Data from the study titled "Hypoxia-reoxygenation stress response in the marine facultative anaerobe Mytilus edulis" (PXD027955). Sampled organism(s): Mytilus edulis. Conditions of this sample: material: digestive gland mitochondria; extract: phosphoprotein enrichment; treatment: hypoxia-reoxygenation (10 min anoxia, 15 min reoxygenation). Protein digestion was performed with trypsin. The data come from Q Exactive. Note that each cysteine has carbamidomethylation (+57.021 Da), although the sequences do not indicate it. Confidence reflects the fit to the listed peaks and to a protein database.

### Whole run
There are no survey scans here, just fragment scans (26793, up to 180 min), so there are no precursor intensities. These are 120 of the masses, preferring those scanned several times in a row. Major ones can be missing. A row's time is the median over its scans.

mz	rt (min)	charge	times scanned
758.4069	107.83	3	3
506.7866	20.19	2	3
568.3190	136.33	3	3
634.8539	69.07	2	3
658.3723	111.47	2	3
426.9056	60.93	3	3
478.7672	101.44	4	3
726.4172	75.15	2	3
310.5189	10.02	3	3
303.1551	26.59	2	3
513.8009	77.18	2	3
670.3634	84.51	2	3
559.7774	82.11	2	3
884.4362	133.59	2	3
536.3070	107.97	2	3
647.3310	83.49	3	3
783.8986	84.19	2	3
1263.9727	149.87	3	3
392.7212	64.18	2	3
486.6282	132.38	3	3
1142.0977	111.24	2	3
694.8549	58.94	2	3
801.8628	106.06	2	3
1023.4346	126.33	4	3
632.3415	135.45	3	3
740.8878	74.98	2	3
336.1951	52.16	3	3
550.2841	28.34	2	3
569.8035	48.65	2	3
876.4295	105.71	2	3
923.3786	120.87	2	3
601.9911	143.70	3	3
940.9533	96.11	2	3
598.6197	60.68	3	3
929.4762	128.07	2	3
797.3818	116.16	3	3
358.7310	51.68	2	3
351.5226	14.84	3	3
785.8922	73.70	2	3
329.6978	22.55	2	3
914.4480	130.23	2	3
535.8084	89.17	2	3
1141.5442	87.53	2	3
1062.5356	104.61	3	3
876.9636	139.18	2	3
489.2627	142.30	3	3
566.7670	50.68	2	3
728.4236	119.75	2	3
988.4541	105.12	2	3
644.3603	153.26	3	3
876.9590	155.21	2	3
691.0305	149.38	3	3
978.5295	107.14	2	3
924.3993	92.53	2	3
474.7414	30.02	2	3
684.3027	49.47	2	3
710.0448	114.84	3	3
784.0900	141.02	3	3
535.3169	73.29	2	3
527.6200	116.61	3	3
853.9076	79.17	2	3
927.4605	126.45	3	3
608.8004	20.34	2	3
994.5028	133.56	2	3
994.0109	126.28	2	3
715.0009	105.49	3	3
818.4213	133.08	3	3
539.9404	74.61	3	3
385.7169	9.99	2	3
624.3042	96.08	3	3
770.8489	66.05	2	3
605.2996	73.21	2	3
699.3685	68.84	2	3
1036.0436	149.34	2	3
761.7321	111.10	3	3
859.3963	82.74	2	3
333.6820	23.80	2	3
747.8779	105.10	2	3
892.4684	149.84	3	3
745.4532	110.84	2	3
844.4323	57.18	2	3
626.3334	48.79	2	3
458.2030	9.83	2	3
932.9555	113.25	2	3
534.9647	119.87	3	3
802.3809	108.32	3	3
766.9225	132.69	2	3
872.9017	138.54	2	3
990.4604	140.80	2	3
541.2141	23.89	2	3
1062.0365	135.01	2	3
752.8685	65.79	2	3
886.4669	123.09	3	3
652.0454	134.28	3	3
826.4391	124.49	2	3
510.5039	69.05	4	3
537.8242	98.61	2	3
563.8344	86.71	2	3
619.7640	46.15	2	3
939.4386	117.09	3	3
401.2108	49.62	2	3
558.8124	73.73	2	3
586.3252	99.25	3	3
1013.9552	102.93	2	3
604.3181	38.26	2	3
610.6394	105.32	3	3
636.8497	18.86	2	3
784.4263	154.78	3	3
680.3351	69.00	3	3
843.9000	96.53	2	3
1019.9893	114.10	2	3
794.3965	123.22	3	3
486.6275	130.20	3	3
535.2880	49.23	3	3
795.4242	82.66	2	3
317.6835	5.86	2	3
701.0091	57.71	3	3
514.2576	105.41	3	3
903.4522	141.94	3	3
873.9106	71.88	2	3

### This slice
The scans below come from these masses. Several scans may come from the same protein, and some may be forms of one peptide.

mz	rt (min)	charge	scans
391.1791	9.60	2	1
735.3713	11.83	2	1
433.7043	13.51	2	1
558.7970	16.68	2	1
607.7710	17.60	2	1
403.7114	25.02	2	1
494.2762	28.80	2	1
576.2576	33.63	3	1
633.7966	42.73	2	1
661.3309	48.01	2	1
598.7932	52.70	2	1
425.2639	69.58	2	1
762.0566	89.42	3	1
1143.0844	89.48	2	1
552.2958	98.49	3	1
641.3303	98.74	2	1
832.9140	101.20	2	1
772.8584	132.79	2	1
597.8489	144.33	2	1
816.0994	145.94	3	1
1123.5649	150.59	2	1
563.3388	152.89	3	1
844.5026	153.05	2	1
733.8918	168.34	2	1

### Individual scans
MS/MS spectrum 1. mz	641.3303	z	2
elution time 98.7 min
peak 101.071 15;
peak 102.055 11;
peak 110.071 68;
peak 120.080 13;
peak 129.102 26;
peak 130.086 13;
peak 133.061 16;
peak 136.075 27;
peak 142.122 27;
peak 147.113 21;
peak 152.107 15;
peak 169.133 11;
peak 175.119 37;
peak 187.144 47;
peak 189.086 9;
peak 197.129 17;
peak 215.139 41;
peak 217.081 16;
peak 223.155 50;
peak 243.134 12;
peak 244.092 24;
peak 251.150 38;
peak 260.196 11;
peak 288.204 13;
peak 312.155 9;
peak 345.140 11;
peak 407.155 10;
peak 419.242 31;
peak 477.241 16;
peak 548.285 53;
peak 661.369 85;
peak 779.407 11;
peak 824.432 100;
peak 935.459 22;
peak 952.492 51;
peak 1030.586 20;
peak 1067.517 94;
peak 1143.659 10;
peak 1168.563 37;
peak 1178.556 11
Best match: LTDQYLEMLR - firm, 99%
From: ERLIN (MEDL_40611, A0A8S3T2U0)
Fragment ions: imm(Q) (101.071), imm(E) (102.055), imm(Y) (136.075), y1 (175.119), a2 (187.144), internal-TD-CO (189.086), b2-H2O (197.129), b2 (215.139), internal-TD (217.081), internal-LE (243.134), internal-DQ (244.092), y2 (288.204), b3-H2O (312.155), internal-TDQ (345.140), internal-DQY (407.155), y3 (419.242), y4 (548.285), y5 (661.369), y6 (824.432), y7-NH3 (935.459), y7 (952.492), y8 (1067.517), y9 (1168.563)

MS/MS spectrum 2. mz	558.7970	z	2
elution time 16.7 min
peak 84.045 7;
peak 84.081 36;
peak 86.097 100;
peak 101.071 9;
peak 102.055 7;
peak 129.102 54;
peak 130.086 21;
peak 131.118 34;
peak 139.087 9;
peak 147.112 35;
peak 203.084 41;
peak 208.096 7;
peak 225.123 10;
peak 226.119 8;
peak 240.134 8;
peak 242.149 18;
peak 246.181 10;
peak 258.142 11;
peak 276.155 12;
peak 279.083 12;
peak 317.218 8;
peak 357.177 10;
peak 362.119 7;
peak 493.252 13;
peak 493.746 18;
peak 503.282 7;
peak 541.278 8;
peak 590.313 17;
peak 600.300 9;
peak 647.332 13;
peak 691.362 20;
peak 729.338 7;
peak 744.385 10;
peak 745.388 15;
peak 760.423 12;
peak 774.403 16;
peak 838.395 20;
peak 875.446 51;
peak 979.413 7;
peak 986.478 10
Best match: LQDLNKEEK - firm, 99%
From: NCAM (MEDL_59766, A0A8S3V2J9)
Fragment ions: imm(E-H2O) (84.045), imm(K-NH3) (84.081), imm(L/I) (86.097), imm(Q) (101.071), imm(E) (102.055), y1-H2O (129.102), y1-NH3 (130.086), y1 (147.112), b2-NH3 (225.123), b2 (242.149), y2-H2O (258.142), y2 (276.155), b3 (357.177), y8-H2O++ (493.252), y8-NH3++ (493.746), y5 (647.332), y6 (760.423), y7 (875.446), y8-NH3 (986.478)

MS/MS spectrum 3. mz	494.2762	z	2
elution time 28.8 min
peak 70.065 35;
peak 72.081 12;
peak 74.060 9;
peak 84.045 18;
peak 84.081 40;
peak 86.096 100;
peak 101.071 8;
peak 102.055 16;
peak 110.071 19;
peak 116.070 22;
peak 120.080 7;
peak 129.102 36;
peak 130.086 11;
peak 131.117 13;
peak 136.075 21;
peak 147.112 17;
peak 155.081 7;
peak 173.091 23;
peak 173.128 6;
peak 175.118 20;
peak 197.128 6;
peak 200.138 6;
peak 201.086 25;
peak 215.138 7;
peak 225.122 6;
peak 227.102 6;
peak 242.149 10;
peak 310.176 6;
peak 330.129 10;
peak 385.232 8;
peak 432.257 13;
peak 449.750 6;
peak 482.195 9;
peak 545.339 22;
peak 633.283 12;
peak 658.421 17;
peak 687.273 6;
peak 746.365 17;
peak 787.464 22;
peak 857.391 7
Best match: AEELLKER - firm, 99%
From: Tyrosine-protein phosphatase non-receptor type (MEDL_4107, A0A8S3PZ24)
Fragment ions: imm(E-H2O) (84.045), imm(K-NH3) (84.081), imm(L/I) (86.096), imm(E) (102.055), a2 (173.091), y1 (175.118), b2 (201.086), b3 (330.129), y6-H2O++ (385.232), y3 (432.257), y7-H2O++ (449.750), y4 (545.339), y5 (658.421), y6 (787.464)

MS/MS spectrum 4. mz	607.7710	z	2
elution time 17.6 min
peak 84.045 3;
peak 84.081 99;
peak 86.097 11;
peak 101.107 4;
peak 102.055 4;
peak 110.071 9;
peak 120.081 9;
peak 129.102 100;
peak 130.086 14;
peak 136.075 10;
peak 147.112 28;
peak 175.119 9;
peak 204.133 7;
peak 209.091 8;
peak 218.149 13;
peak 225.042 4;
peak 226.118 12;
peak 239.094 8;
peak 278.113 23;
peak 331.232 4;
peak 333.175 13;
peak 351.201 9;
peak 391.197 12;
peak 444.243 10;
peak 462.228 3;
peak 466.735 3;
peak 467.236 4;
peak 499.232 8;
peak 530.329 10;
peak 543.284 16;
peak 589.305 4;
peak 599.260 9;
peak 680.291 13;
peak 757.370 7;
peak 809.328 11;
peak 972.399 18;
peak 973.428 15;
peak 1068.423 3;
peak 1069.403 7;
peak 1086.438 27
Best match: KNYESMEGEK - firm, 99%
From: ERLIN (MEDL_40611, A0A8S3T2U0)
Fragment ions: imm(E-H2O) (84.045), imm(K-NH3) (84.081), a1 (101.107), imm(E) (102.055), y1-H2O (129.102), y1-NH3 (130.086), imm(Y) (136.075), y1 (147.112), b2-NH3 (226.118), y3 (333.175), y4 (462.228), parent-NH3++ (599.260), y6 (680.291), y7 (809.328), y8 (972.399), b9 (1068.423), y9-NH3 (1069.403), y9 (1086.438)

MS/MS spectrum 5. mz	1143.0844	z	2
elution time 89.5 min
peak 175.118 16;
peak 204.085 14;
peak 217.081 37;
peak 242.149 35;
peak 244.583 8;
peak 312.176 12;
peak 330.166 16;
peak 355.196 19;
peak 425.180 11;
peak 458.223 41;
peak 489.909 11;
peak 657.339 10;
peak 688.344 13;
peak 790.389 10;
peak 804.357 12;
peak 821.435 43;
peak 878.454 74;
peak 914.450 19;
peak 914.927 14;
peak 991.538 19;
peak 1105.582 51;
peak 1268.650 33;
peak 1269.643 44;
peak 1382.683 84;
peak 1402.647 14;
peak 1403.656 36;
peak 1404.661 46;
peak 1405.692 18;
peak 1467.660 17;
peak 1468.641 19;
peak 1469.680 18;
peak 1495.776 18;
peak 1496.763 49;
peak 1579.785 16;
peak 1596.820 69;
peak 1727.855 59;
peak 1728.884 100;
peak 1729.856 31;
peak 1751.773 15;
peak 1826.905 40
Best match: SEIQVMTLNYNIGPGQQVHR with an M+1 precursor - firm, 99%
From: Small ribosomal subunit protein mS25 (MEDL_35000, A0A8S3SXW2)
Fragment ions: y1 (175.118), b2 (217.081), internal-IQ (242.149), y2 (312.176), b3 (330.166), b4 (458.223), y7 (821.435), y8 (878.454), y9 (991.538), y10 (1105.582), y11 (1268.650), y11 iso1 (1269.643), y12 (1382.683), y13 (1495.776), y14-NH3 (1579.785), y14 (1596.820), y15 (1727.855)

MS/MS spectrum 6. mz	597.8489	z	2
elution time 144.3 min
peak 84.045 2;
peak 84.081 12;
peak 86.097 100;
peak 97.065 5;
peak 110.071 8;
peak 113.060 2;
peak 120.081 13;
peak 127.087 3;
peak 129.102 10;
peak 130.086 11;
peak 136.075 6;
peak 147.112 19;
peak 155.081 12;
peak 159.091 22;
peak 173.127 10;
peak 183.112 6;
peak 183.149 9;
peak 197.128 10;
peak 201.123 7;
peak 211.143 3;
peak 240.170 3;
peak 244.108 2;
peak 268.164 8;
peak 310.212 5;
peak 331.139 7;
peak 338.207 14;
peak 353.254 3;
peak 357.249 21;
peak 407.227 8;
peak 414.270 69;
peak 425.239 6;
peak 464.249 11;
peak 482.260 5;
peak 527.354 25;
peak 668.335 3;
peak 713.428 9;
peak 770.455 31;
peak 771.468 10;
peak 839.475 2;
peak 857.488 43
Best match: (-17.03)-QLLSGWIGPIK - firm, 99%
From: NCAM (MEDL_59766, A0A8S3V2J9)
Fragment ions: a1 (84.045), imm(K-NH3) (84.081), imm(L/I) (86.097), internal-GP-CO (127.087), y1-H2O (129.102), y1-NH3 (130.086), y1 (147.112), internal-GP (155.081), imm(W) (159.091), internal-LS-CO (173.127), internal-LS-H2O (183.112), internal-PI-CO (183.149), a2 (197.128), internal-LS (201.123), internal-PI (211.143), internal-GW (244.108), internal-IGP (268.164), a3 (310.212), internal-SGW (331.139), b3 (338.207), y3 (357.249), b4-H2O (407.227), y4 (414.270), b4 (425.239), b5-H2O (464.249), b5 (482.260), y5 (527.354), b6 (668.335), y6 (713.428), y7 (770.455), y8-H2O (839.475), y8 (857.488)

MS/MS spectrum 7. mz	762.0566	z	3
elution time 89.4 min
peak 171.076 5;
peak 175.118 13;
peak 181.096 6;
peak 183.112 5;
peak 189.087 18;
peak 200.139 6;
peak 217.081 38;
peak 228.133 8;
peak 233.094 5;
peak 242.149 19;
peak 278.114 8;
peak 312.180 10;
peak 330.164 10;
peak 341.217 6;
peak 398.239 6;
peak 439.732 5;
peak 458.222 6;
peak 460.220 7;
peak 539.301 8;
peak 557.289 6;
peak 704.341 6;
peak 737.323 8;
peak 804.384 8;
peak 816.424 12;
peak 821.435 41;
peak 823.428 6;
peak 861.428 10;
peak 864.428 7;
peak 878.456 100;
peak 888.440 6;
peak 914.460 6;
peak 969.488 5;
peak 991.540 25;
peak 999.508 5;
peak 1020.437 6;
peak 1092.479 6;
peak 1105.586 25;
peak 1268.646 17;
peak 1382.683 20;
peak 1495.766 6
Best match: SEIQVMTLNYNIGPGQQVHR - firm, 99%
From: Small ribosomal subunit protein mS25 (MEDL_35000, A0A8S3SXW2)
Fragment ions: y1 (175.118), a2 (189.087), internal-QV-CO (200.139), b2 (217.081), internal-QV (228.133), internal-MT (233.094), internal-IQ (242.149), internal-NY (278.114), y2 (312.180), b3 (330.164), internal-IQV (341.217), y8++ (439.732), b4 (458.222), internal-QVMT (460.220), y4 (539.301), b5 (557.289), y7 (821.435), y8-NH3 (861.428), y15++ (864.428), y8 (878.456), y17-NH3++ (969.488), y9 (991.540), y10 (1105.586), y11 (1268.646), y12 (1382.683), y13 (1495.766)

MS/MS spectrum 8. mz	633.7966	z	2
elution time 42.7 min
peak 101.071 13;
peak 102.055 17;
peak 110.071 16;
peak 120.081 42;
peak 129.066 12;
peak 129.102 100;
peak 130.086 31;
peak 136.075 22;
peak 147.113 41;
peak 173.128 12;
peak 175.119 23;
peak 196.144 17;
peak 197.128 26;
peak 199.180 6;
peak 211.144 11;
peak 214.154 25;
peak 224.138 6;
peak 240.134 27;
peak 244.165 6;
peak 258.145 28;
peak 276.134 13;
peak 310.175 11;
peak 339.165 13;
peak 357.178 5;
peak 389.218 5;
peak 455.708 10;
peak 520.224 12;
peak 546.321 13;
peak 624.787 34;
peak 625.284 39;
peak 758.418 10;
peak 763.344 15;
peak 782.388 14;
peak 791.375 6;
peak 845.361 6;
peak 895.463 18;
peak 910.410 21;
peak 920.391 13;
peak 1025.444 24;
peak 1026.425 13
Best match: QLDFKDDEEK - firm, 99%
From: NCAM (MEDL_59766, A0A8S3V2J9)
Fragment ions: a1 (101.071), imm(E) (102.055), imm(F) (120.081), y1-H2O (129.102), y1-NH3 (130.086), y1 (147.113), a2 (214.154), b2-H2O (224.138), y2-H2O (258.145), b3-H2O (339.165), b3 (357.178), y7++ (455.708), y4 (520.224), parent-H2O++ (624.787), parent-NH3++ (625.284), y6 (763.344), b7-NH3 (845.361), y7 (910.410), y8 (1025.444)

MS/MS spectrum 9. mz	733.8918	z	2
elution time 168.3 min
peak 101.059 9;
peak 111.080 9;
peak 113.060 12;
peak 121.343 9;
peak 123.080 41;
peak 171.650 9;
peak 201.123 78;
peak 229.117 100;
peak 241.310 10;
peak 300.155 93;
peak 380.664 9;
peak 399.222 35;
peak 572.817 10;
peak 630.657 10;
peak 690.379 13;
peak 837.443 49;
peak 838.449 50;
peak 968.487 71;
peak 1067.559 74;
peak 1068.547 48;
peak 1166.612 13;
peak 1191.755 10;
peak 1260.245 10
Best match: not identified

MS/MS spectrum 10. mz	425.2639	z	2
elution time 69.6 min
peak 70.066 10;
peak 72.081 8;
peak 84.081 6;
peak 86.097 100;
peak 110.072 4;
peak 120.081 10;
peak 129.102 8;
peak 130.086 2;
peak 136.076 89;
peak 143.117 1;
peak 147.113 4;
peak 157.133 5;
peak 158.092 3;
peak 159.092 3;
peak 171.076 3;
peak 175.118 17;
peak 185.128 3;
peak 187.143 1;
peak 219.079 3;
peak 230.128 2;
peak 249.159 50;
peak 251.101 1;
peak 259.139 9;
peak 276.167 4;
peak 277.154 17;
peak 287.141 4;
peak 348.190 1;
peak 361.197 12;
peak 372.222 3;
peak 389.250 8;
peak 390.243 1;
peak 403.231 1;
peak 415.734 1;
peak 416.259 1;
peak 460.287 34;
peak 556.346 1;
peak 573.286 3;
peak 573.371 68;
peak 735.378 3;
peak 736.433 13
Best match: LYLAITR - firm, 99%
From: SLC25A12_13 (MEDL_17597, A0A8S3R2V2)
Fragment ions: imm(L/I) (86.097), imm(Y) (136.076), internal-LA-CO (157.133), y1-NH3 (158.092), y1 (175.118), internal-LA (185.128), a2 (249.159), y2-NH3 (259.139), y2 (276.167), b2 (277.154), internal-YLA (348.190), y3 (389.250), parent-H2O++ (416.259), y4 (460.287), b5-H2O (556.346), y5 (573.371), y6 (736.433)

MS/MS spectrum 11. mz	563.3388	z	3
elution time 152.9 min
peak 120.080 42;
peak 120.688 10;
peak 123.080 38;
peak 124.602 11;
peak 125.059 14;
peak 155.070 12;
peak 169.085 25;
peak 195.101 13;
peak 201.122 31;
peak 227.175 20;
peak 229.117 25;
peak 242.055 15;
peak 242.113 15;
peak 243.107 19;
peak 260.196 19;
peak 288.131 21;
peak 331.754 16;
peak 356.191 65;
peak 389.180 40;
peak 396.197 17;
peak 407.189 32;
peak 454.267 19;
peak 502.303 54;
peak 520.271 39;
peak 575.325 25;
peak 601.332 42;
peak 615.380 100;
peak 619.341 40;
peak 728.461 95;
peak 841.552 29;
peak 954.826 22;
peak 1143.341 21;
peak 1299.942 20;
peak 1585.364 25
Best match: TGTFIVIDIILNQIK - firm, 99%
From: Tyrosine-protein phosphatase non-receptor type (MEDL_4107, A0A8S3PZ24)
Fragment ions: imm(F) (120.080), internal-ID-CO (201.122), internal-II (227.175), internal-ID (229.117), b3-H2O (242.113), internal-NQ (243.107), y2 (260.196), internal-LNQ (356.191), b4-H2O (389.180), b4 (407.189), y4 (502.303), b5 (520.271), b6-H2O (601.332), y5 (615.380), b6 (619.341), y6 (728.461), y7 (841.552)

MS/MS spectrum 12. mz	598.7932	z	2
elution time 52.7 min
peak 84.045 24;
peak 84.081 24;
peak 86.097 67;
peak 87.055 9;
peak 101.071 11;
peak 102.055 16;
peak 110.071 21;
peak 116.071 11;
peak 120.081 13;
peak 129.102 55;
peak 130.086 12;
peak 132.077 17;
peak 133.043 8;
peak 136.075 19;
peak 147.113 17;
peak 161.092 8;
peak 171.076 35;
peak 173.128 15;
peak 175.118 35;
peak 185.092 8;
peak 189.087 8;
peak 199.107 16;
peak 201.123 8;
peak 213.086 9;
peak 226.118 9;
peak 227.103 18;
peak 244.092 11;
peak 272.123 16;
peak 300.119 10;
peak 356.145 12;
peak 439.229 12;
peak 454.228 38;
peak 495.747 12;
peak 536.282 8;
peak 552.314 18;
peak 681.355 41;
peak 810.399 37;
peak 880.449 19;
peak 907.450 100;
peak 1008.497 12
Best match: STTPEELYTR - firm, 99%
From: NBAS (MEDL_23162, A0A8S3RI18)
Fragment ions: imm(E-H2O) (84.045), imm(L/I) (86.097), imm(E) (102.055), imm(Y) (136.075), a2 (161.092), b2-H2O (171.076), y1 (175.118), b2 (189.087), internal-TP (199.107), internal-PE (227.103), b3-H2O (272.123), internal-PEE (356.145), y3 (439.229), y7++ (454.228), y8-H2O++ (495.747), y4 (552.314), y5 (681.355), y6 (810.399), y7 (907.450), y8 (1008.497)

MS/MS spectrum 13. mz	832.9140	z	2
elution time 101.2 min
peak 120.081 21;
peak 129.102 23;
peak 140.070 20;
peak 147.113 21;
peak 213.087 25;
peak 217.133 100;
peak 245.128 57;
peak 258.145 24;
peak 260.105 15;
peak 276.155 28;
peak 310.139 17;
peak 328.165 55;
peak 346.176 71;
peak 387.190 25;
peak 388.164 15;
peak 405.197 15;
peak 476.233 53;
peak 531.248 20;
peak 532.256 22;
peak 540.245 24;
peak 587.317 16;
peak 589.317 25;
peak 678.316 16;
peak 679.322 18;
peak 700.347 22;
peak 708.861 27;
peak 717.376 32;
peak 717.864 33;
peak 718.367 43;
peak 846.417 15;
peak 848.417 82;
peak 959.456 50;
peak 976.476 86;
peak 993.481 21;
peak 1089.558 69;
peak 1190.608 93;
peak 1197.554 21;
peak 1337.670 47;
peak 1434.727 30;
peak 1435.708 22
Best match: ETPFTLQMQIAEEK - firm, 99%
From: SLC25A12_13 (MEDL_17597, A0A8S3R2V2)
Fragment ions: imm(F) (120.081), y1-H2O (129.102), y1 (147.113), b2-H2O (213.087), internal-PF-CO (217.133), internal-PF (245.128), y2-H2O (258.145), internal-QM (260.105), y2 (276.155), b3-H2O (310.139), internal-TPF-H2O (328.165), internal-TPF (346.176), y3-H2O (387.190), internal-QMQ (388.164), y3 (405.197), y4 (476.233), internal-PFTLQ (587.317), y5 (589.317), y6-NH3 (700.347), y12-H2O++ (708.861), y6 (717.376), y12++ (717.864), y12++ iso1 (718.367), y7 (848.417), y8-NH3 (959.456), y8 (976.476), y9 (1089.558), y10 (1190.608), y11 (1337.670), y12 (1434.727)

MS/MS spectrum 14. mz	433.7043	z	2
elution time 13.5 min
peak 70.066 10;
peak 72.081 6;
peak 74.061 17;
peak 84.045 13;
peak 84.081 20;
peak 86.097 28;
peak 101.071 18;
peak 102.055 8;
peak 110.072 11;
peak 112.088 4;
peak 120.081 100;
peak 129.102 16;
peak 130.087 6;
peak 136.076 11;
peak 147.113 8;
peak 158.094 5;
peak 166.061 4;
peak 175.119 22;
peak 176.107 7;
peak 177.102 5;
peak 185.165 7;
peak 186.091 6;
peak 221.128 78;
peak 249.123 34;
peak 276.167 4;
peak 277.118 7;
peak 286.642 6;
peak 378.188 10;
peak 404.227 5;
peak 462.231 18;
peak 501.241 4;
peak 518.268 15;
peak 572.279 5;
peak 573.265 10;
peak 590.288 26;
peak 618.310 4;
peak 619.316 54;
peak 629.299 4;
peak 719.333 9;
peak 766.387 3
Best match: FEQGTER - firm, 99%
From: SLC25A12_13 (MEDL_17597, A0A8S3R2V2)
Fragment ions: imm(T) (74.061), imm(E-H2O) (84.045), imm(Q) (101.071), imm(E) (102.055), imm(R-NH3) (112.088), imm(F) (120.081), y1-NH3 (158.094), y1 (175.119), a2 (249.123), b2 (277.118), y5-H2O++ (286.642), y4 (462.231), y5-H2O (572.279), y5-NH3 (573.265), y5 (590.288), y6 (719.333)

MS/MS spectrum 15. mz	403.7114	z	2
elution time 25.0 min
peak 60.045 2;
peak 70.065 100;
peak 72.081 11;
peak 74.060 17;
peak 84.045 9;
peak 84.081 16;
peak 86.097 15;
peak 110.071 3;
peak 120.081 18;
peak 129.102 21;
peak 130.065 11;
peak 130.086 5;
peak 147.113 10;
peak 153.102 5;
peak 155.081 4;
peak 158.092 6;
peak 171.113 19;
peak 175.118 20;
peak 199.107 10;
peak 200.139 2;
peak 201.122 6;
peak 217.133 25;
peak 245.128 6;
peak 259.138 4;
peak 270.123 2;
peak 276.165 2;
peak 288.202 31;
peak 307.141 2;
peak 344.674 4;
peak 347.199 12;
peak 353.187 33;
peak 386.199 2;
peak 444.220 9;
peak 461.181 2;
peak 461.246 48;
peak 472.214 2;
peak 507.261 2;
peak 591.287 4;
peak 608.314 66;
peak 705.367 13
Best match: TPFNATR - firm, 99%
From: Tyrosine-protein phosphatase non-receptor type (MEDL_4107, A0A8S3PZ24)
Fragment ions: imm(P) (70.065), a1 (74.060), imm(F) (120.081), y1-NH3 (158.092), a2 (171.113), y1 (175.118), b2 (199.107), internal-PF-CO (217.133), internal-PF (245.128), y2-NH3 (259.138), y2 (276.165), y6-NH3++ (344.674), y3 (347.199), y6++ (353.187), y4-NH3 (444.220), y4 (461.246), y5-NH3 (591.287), y5 (608.314), y6 (705.367)

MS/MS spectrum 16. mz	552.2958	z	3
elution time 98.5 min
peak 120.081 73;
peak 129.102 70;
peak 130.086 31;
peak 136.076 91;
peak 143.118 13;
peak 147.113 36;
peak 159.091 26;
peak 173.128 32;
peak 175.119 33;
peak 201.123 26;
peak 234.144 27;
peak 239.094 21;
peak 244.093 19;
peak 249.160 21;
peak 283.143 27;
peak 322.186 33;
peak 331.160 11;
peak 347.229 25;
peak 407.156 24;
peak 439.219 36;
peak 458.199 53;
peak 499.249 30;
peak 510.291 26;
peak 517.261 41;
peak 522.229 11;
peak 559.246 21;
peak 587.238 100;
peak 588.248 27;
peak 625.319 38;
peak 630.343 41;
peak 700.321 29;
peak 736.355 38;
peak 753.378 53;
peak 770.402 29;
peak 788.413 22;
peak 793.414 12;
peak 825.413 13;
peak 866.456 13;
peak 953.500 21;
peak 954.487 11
Best match: KSDVSIASIQDYLSK with an M+1 precursor - firm, 99%
From: NBAS (MEDL_23162, A0A8S3RI18)
Fragment ions: y1-H2O (129.102), y1-NH3 (130.086), imm(Y) (136.076), y1 (147.113), internal-SI-CO (173.128), internal-SI (201.123), y2 (234.144), internal-QD (244.093), b3 (331.160), y3 (347.229), internal-QDY (407.156), b5-H2O (499.249), y4 (510.291), b5 (517.261), y5 (625.319), b6 (630.343), y6-NH3 (736.355), y6 (753.378), b8-H2O (770.402), b8 (788.413), y7 (866.456), y8 (953.500)

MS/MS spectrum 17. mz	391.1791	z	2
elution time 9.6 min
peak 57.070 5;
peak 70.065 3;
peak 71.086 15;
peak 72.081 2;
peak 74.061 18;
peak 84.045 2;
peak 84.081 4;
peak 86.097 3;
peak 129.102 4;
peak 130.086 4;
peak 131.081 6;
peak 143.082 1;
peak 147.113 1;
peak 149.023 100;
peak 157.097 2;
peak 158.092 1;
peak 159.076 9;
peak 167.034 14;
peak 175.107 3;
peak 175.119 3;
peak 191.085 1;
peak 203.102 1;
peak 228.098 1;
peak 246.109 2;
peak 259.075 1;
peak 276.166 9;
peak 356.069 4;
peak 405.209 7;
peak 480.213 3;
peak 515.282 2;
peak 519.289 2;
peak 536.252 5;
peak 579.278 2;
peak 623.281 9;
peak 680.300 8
Best match: TGSMETR - firm, 99%
From: NCAM (MEDL_59766, A0A8S3V2J9)
Fragment ions: a1 (74.061), imm(E-H2O) (84.045), a2 (131.081), y1-NH3 (158.092), b2 (159.076), y1 (175.119), b3-H2O (228.098), b3 (246.109), y2 (276.166), y3 (405.209), y4 (536.252), y5 (623.281), y6 (680.300)

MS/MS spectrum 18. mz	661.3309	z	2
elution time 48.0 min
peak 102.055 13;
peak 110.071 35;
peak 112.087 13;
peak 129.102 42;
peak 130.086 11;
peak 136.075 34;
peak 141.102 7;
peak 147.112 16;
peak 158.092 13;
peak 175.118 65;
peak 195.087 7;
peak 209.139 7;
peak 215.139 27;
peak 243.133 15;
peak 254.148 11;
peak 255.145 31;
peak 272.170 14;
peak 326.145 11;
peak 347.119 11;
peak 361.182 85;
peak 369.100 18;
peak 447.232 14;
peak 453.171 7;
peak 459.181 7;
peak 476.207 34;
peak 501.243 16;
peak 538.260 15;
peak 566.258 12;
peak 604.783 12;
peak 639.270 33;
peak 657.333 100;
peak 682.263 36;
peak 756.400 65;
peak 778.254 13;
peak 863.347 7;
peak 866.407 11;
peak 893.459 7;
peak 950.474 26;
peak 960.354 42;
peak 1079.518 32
Best match: IEEGHVGVYYR - firm, 99%
From: ERLIN (MEDL_40611, A0A8S3T2U0)
Fragment ions: imm(E) (102.055), imm(H) (110.071), imm(R-NH3) (112.087), imm(Y) (136.075), y1-NH3 (158.092), y1 (175.118), internal-GH (195.087), a2 (215.139), b2 (243.133), y7++ (447.232), internal-EEGH (453.171), y3 (501.243), a5 (538.260), b5 (566.258), y10++ (604.783), y5 (657.333), y6 (756.400), y7 (893.459), y8 (950.474), y9 (1079.518)

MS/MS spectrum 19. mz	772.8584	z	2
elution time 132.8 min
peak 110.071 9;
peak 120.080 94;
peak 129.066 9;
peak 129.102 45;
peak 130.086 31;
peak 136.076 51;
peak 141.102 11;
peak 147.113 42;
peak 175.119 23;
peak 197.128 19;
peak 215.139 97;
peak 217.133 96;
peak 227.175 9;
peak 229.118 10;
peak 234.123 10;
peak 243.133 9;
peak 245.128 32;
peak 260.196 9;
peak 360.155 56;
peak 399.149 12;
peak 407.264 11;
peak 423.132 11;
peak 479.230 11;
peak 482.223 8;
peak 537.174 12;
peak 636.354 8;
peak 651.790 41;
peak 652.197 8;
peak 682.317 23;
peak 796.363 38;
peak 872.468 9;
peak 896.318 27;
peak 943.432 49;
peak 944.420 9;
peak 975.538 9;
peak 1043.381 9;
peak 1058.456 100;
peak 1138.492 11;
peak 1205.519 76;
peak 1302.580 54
Best match: EIPFDFNCDFIK - firm, 99%
From: SLC25A12_13 (MEDL_17597, A0A8S3R2V2)
Fragment ions: imm(F) (120.080), y1-H2O (129.102), y1-NH3 (130.086), y1 (147.113), a2 (215.139), internal-PF-CO (217.133), b2 (243.133), internal-PF (245.128), y2 (260.196), internal-PFD (360.155), y3 (407.264), internal-CDF (423.132), internal-DFNC (537.174), y10++ (651.790), y5 (682.317), y6 (796.363), y7 (943.432), y8 (1058.456), y9 (1205.519), y10 (1302.580)

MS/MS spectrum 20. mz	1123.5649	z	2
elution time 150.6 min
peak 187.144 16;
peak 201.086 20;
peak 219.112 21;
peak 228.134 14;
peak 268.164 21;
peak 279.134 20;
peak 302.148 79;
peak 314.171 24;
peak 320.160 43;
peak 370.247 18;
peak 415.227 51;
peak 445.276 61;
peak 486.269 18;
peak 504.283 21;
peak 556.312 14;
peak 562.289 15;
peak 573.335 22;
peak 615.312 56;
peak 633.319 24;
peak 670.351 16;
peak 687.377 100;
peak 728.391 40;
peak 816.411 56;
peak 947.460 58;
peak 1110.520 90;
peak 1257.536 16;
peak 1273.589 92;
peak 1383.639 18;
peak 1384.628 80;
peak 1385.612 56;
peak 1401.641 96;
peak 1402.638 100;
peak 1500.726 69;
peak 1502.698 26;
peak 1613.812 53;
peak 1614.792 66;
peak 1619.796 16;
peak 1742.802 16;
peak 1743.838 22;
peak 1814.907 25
Best match: FATLAELVQYYMENQGQLK - firm, 99%
From: Tyrosine-protein phosphatase non-receptor type (MEDL_4107, A0A8S3PZ24)
Fragment ions: internal-AE (201.086), b2 (219.112), internal-VQ (228.134), b3-H2O (302.148), internal-LAE (314.171), b3 (320.160), y3-H2O (370.247), b4-H2O (415.227), y4 (445.276), b5-H2O (486.269), b5 (504.283), y5-NH3 (556.312), y5 (573.335), b6-H2O (615.312), b6 (633.319), y6-NH3 (670.351), y6 (687.377), b7-H2O (728.391), y7 (816.411), y8 (947.460), y9 (1110.520), y10 (1273.589), y11-H2O (1383.639), y11-NH3 (1384.628), y11 (1401.641), y11 iso1 (1402.638), y12 (1500.726), y13 (1613.812)

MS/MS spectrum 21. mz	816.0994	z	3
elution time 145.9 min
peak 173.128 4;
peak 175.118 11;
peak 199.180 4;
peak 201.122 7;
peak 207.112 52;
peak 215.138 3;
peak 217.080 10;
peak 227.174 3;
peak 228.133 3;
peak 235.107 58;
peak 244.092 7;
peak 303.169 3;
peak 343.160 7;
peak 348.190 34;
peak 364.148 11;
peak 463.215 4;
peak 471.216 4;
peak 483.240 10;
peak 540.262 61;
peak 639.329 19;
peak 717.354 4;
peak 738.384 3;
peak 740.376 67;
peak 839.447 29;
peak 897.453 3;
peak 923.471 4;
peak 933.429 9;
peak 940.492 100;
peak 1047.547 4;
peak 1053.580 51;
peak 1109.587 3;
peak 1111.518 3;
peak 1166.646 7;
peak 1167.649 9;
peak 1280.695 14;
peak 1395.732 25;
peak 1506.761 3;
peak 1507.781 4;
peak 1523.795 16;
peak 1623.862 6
Best match: SFLLSEFVQDNLITVTVGGGGHR - firm, 99%
From: SLC25A12_13 (MEDL_17597, A0A8S3R2V2)
Fragment ions: internal-LS-CO (173.128), y1 (175.118), internal-LL-CO (199.180), internal-LS (201.122), a2 (207.112), internal-IT (215.138), internal-SE (217.080), internal-LL (227.174), internal-VQ (228.133), b2 (235.107), internal-QD (244.092), internal-VQD (343.160), b3 (348.190), internal-SEF (364.148), internal-SEFV (463.215), internal-QDNL (471.216), y5 (483.240), y6 (540.262), y7 (639.329), y8 (740.376), y9 (839.447), b8 (923.471), y10 (940.492), y11 (1053.580), y12 (1166.646), y12 iso1 (1167.649), y13 (1280.695), y14 (1395.732), b13 (1506.761), y15 (1523.795)

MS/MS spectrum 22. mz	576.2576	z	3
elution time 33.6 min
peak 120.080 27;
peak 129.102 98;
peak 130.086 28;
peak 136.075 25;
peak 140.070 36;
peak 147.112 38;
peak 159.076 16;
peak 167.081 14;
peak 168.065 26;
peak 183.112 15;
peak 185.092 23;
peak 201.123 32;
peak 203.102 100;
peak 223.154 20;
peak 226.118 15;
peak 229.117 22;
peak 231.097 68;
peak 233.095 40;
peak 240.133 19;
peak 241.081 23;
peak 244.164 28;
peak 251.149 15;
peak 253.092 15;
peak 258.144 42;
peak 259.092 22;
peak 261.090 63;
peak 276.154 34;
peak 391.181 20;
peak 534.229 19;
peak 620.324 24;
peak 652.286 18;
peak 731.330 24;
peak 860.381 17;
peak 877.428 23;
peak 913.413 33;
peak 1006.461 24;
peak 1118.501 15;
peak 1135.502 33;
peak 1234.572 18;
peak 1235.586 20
Best match: TEMEVEEEQTKDEK with an M+2 precursor - firm, 99%
From: Small ribosomal subunit protein mS25 (MEDL_35000, A0A8S3SXW2)
Fragment ions: y1-H2O (129.102), y1-NH3 (130.086), y1 (147.112), a2 (203.102), b2 (231.097), y2-H2O (258.144), y2 (276.154), y3 (391.181), y5 (620.324), y7 (877.428), y8 (1006.461), y9 (1135.502), y10 (1234.572), y10 iso1 (1235.586)

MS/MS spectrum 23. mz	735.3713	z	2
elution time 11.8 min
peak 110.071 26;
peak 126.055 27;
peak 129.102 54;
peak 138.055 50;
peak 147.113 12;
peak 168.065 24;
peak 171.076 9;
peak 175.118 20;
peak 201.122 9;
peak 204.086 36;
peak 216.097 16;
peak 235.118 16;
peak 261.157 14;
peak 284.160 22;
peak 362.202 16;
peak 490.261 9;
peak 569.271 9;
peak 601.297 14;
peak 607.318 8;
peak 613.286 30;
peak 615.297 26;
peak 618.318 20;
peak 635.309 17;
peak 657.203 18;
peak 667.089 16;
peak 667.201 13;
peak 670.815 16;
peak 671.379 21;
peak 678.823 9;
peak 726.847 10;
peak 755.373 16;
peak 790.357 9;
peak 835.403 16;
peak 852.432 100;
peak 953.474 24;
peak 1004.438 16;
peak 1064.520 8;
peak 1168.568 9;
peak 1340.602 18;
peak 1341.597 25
Best match: LSTSQTPHQQTNK - firm, 99%
From: carnitine O-palmitoyltransferase (MEDL_21585, A0A8S3RGG0)
Fragment ions: imm(H) (110.071), y1-H2O (129.102), y1 (147.113), b2 (201.122), internal-SQ (216.097), internal-PH (235.118), y2 (261.157), b3-H2O (284.160), y3 (362.202), y4 (490.261), y5-NH3 (601.297), b6 (618.318), y11++ (635.309), y12++ (678.823), parent-NH3++ (726.847), y6 (755.373), b8-NH3 (835.403), b8 (852.432), y8 (953.474), y9-NH3 (1064.520), y10 (1168.568)

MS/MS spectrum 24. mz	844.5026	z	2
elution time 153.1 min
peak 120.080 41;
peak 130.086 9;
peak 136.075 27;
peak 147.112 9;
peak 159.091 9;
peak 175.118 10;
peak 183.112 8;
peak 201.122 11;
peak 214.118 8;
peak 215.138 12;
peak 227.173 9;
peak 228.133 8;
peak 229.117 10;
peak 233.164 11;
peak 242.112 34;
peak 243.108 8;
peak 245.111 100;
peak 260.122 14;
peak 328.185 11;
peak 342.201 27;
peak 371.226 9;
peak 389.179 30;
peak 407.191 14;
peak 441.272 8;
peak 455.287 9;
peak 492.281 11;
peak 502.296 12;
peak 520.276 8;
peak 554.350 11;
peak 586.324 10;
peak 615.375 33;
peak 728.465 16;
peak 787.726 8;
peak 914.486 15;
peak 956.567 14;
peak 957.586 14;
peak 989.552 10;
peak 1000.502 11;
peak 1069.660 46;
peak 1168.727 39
Same neutral mass as scan 11, at another charge and at about the same time. Shared peaks include scan 11's b4, b5, y4, y5 and y6.
Best match: TGTFIVIDIILNQIK - firm, 99%
From: Tyrosine-protein phosphatase non-receptor type (MEDL_4107, A0A8S3PZ24)
Fragment ions: imm(F) (120.080), y1-NH3 (130.086), y1 (147.112), internal-ID-CO (201.122), internal-II (227.173), internal-LN (228.133), internal-ID (229.117), b3-H2O (242.112), internal-NQ (243.108), b3 (260.122), internal-VID (328.185), internal-IDI (342.201), y3-NH3 (371.226), b4-H2O (389.179), b4 (407.191), internal-IVID (441.272), internal-IDII (455.287), a5 (492.281), y4 (502.296), b5 (520.276), y5 (615.375), y6 (728.465), y8 (956.567), y9 (1069.660), y10 (1168.727)

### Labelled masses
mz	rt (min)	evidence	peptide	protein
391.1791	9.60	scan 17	TGSMETR	NCAM (A0A8S3V2J9)
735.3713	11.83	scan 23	LSTSQTPHQQTNK	carnitine O-palmitoyltransferase (A0A8S3RGG0)
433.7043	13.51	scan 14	FEQGTER	SLC25A12_13 (A0A8S3R2V2)
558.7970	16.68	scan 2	LQDLNKEEK	NCAM (A0A8S3V2J9)
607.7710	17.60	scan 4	KNYESMEGEK	ERLIN (A0A8S3T2U0)
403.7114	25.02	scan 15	TPFNATR	Tyrosine-protein phosphatase non-receptor type (A0A8S3PZ24)
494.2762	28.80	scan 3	AEELLKER	Tyrosine-protein phosphatase non-receptor type (A0A8S3PZ24)
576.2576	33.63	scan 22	TEMEVEEEQTKDEK with an M+2 precursor	Small ribosomal subunit protein mS25 (A0A8S3SXW2)
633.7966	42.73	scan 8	QLDFKDDEEK	NCAM (A0A8S3V2J9)
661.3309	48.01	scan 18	IEEGHVGVYYR	ERLIN (A0A8S3T2U0)
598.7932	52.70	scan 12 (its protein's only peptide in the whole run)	STTPEELYTR	NBAS (A0A8S3RI18) (rests on one peptide)
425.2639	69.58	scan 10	LYLAITR	SLC25A12_13 (A0A8S3R2V2)
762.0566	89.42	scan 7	SEIQVMTLNYNIGPGQQVHR	Small ribosomal subunit protein mS25 (A0A8S3SXW2)
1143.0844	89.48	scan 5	SEIQVMTLNYNIGPGQQVHR with an M+1 precursor	Small ribosomal subunit protein mS25 (A0A8S3SXW2)
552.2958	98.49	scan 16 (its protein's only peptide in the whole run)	KSDVSIASIQDYLSK with an M+1 precursor	NBAS (A0A8S3RI18) (rests on one peptide)
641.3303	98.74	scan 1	LTDQYLEMLR	ERLIN (A0A8S3T2U0)
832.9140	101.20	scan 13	ETPFTLQMQIAEEK	SLC25A12_13 (A0A8S3R2V2)
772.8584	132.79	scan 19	EIPFDFNCDFIK	SLC25A12_13 (A0A8S3R2V2)
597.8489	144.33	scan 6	(-17.03)-QLLSGWIGPIK	NCAM (A0A8S3V2J9)
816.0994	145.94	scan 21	SFLLSEFVQDNLITVTVGGGGHR	SLC25A12_13 (A0A8S3R2V2)
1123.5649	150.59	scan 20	FATLAELVQYYMENQGQLK	Tyrosine-protein phosphatase non-receptor type (A0A8S3PZ24)
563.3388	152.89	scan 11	TGTFIVIDIILNQIK	Tyrosine-protein phosphatase non-receptor type (A0A8S3PZ24)
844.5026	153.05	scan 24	TGTFIVIDIILNQIK	Tyrosine-protein phosphatase non-receptor type (A0A8S3PZ24)
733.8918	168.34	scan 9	no label	-

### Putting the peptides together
- Scans 1, 4 and 18: 3 peptides of ERLIN (MEDL_40611, A0A8S3T2U0). These scans cover residues 8-18, 163-172 and 258-267 of its 311 residues.
- Scans 2, 6, 8 and 17: 4 peptides of NCAM (MEDL_59766, A0A8S3V2J9). These scans cover residues 201-211, 335-341, 369-377 and 597-606 of its 681 residues.
- Scans 3, 11, 15, 20 and 24: 4 peptides of Tyrosine-protein phosphatase non-receptor type (MEDL_4107, A0A8S3PZ24). These scans cover residues 38-45, 93-111, 228-234 and 530-544 of its 660 residues.
- Scans 5, 7 and 22: 2 peptides of Small ribosomal subunit protein mS25 (MEDL_35000, A0A8S3SXW2). These scans cover residues 23-42 and 109-122 of its 165 residues.
- Scans 10, 13, 14, 19 and 21: 5 peptides of SLC25A12_13 (MEDL_17597, A0A8S3R2V2). These scans cover residues 157-168, 225-247, 270-276, 334-347 and 350-356 of its 701 residues.
- Scans 12 and 16: 2 peptides of NBAS (MEDL_23162, A0A8S3RI18). These scans cover residues 522-531 and 562-576 of its 727 residues.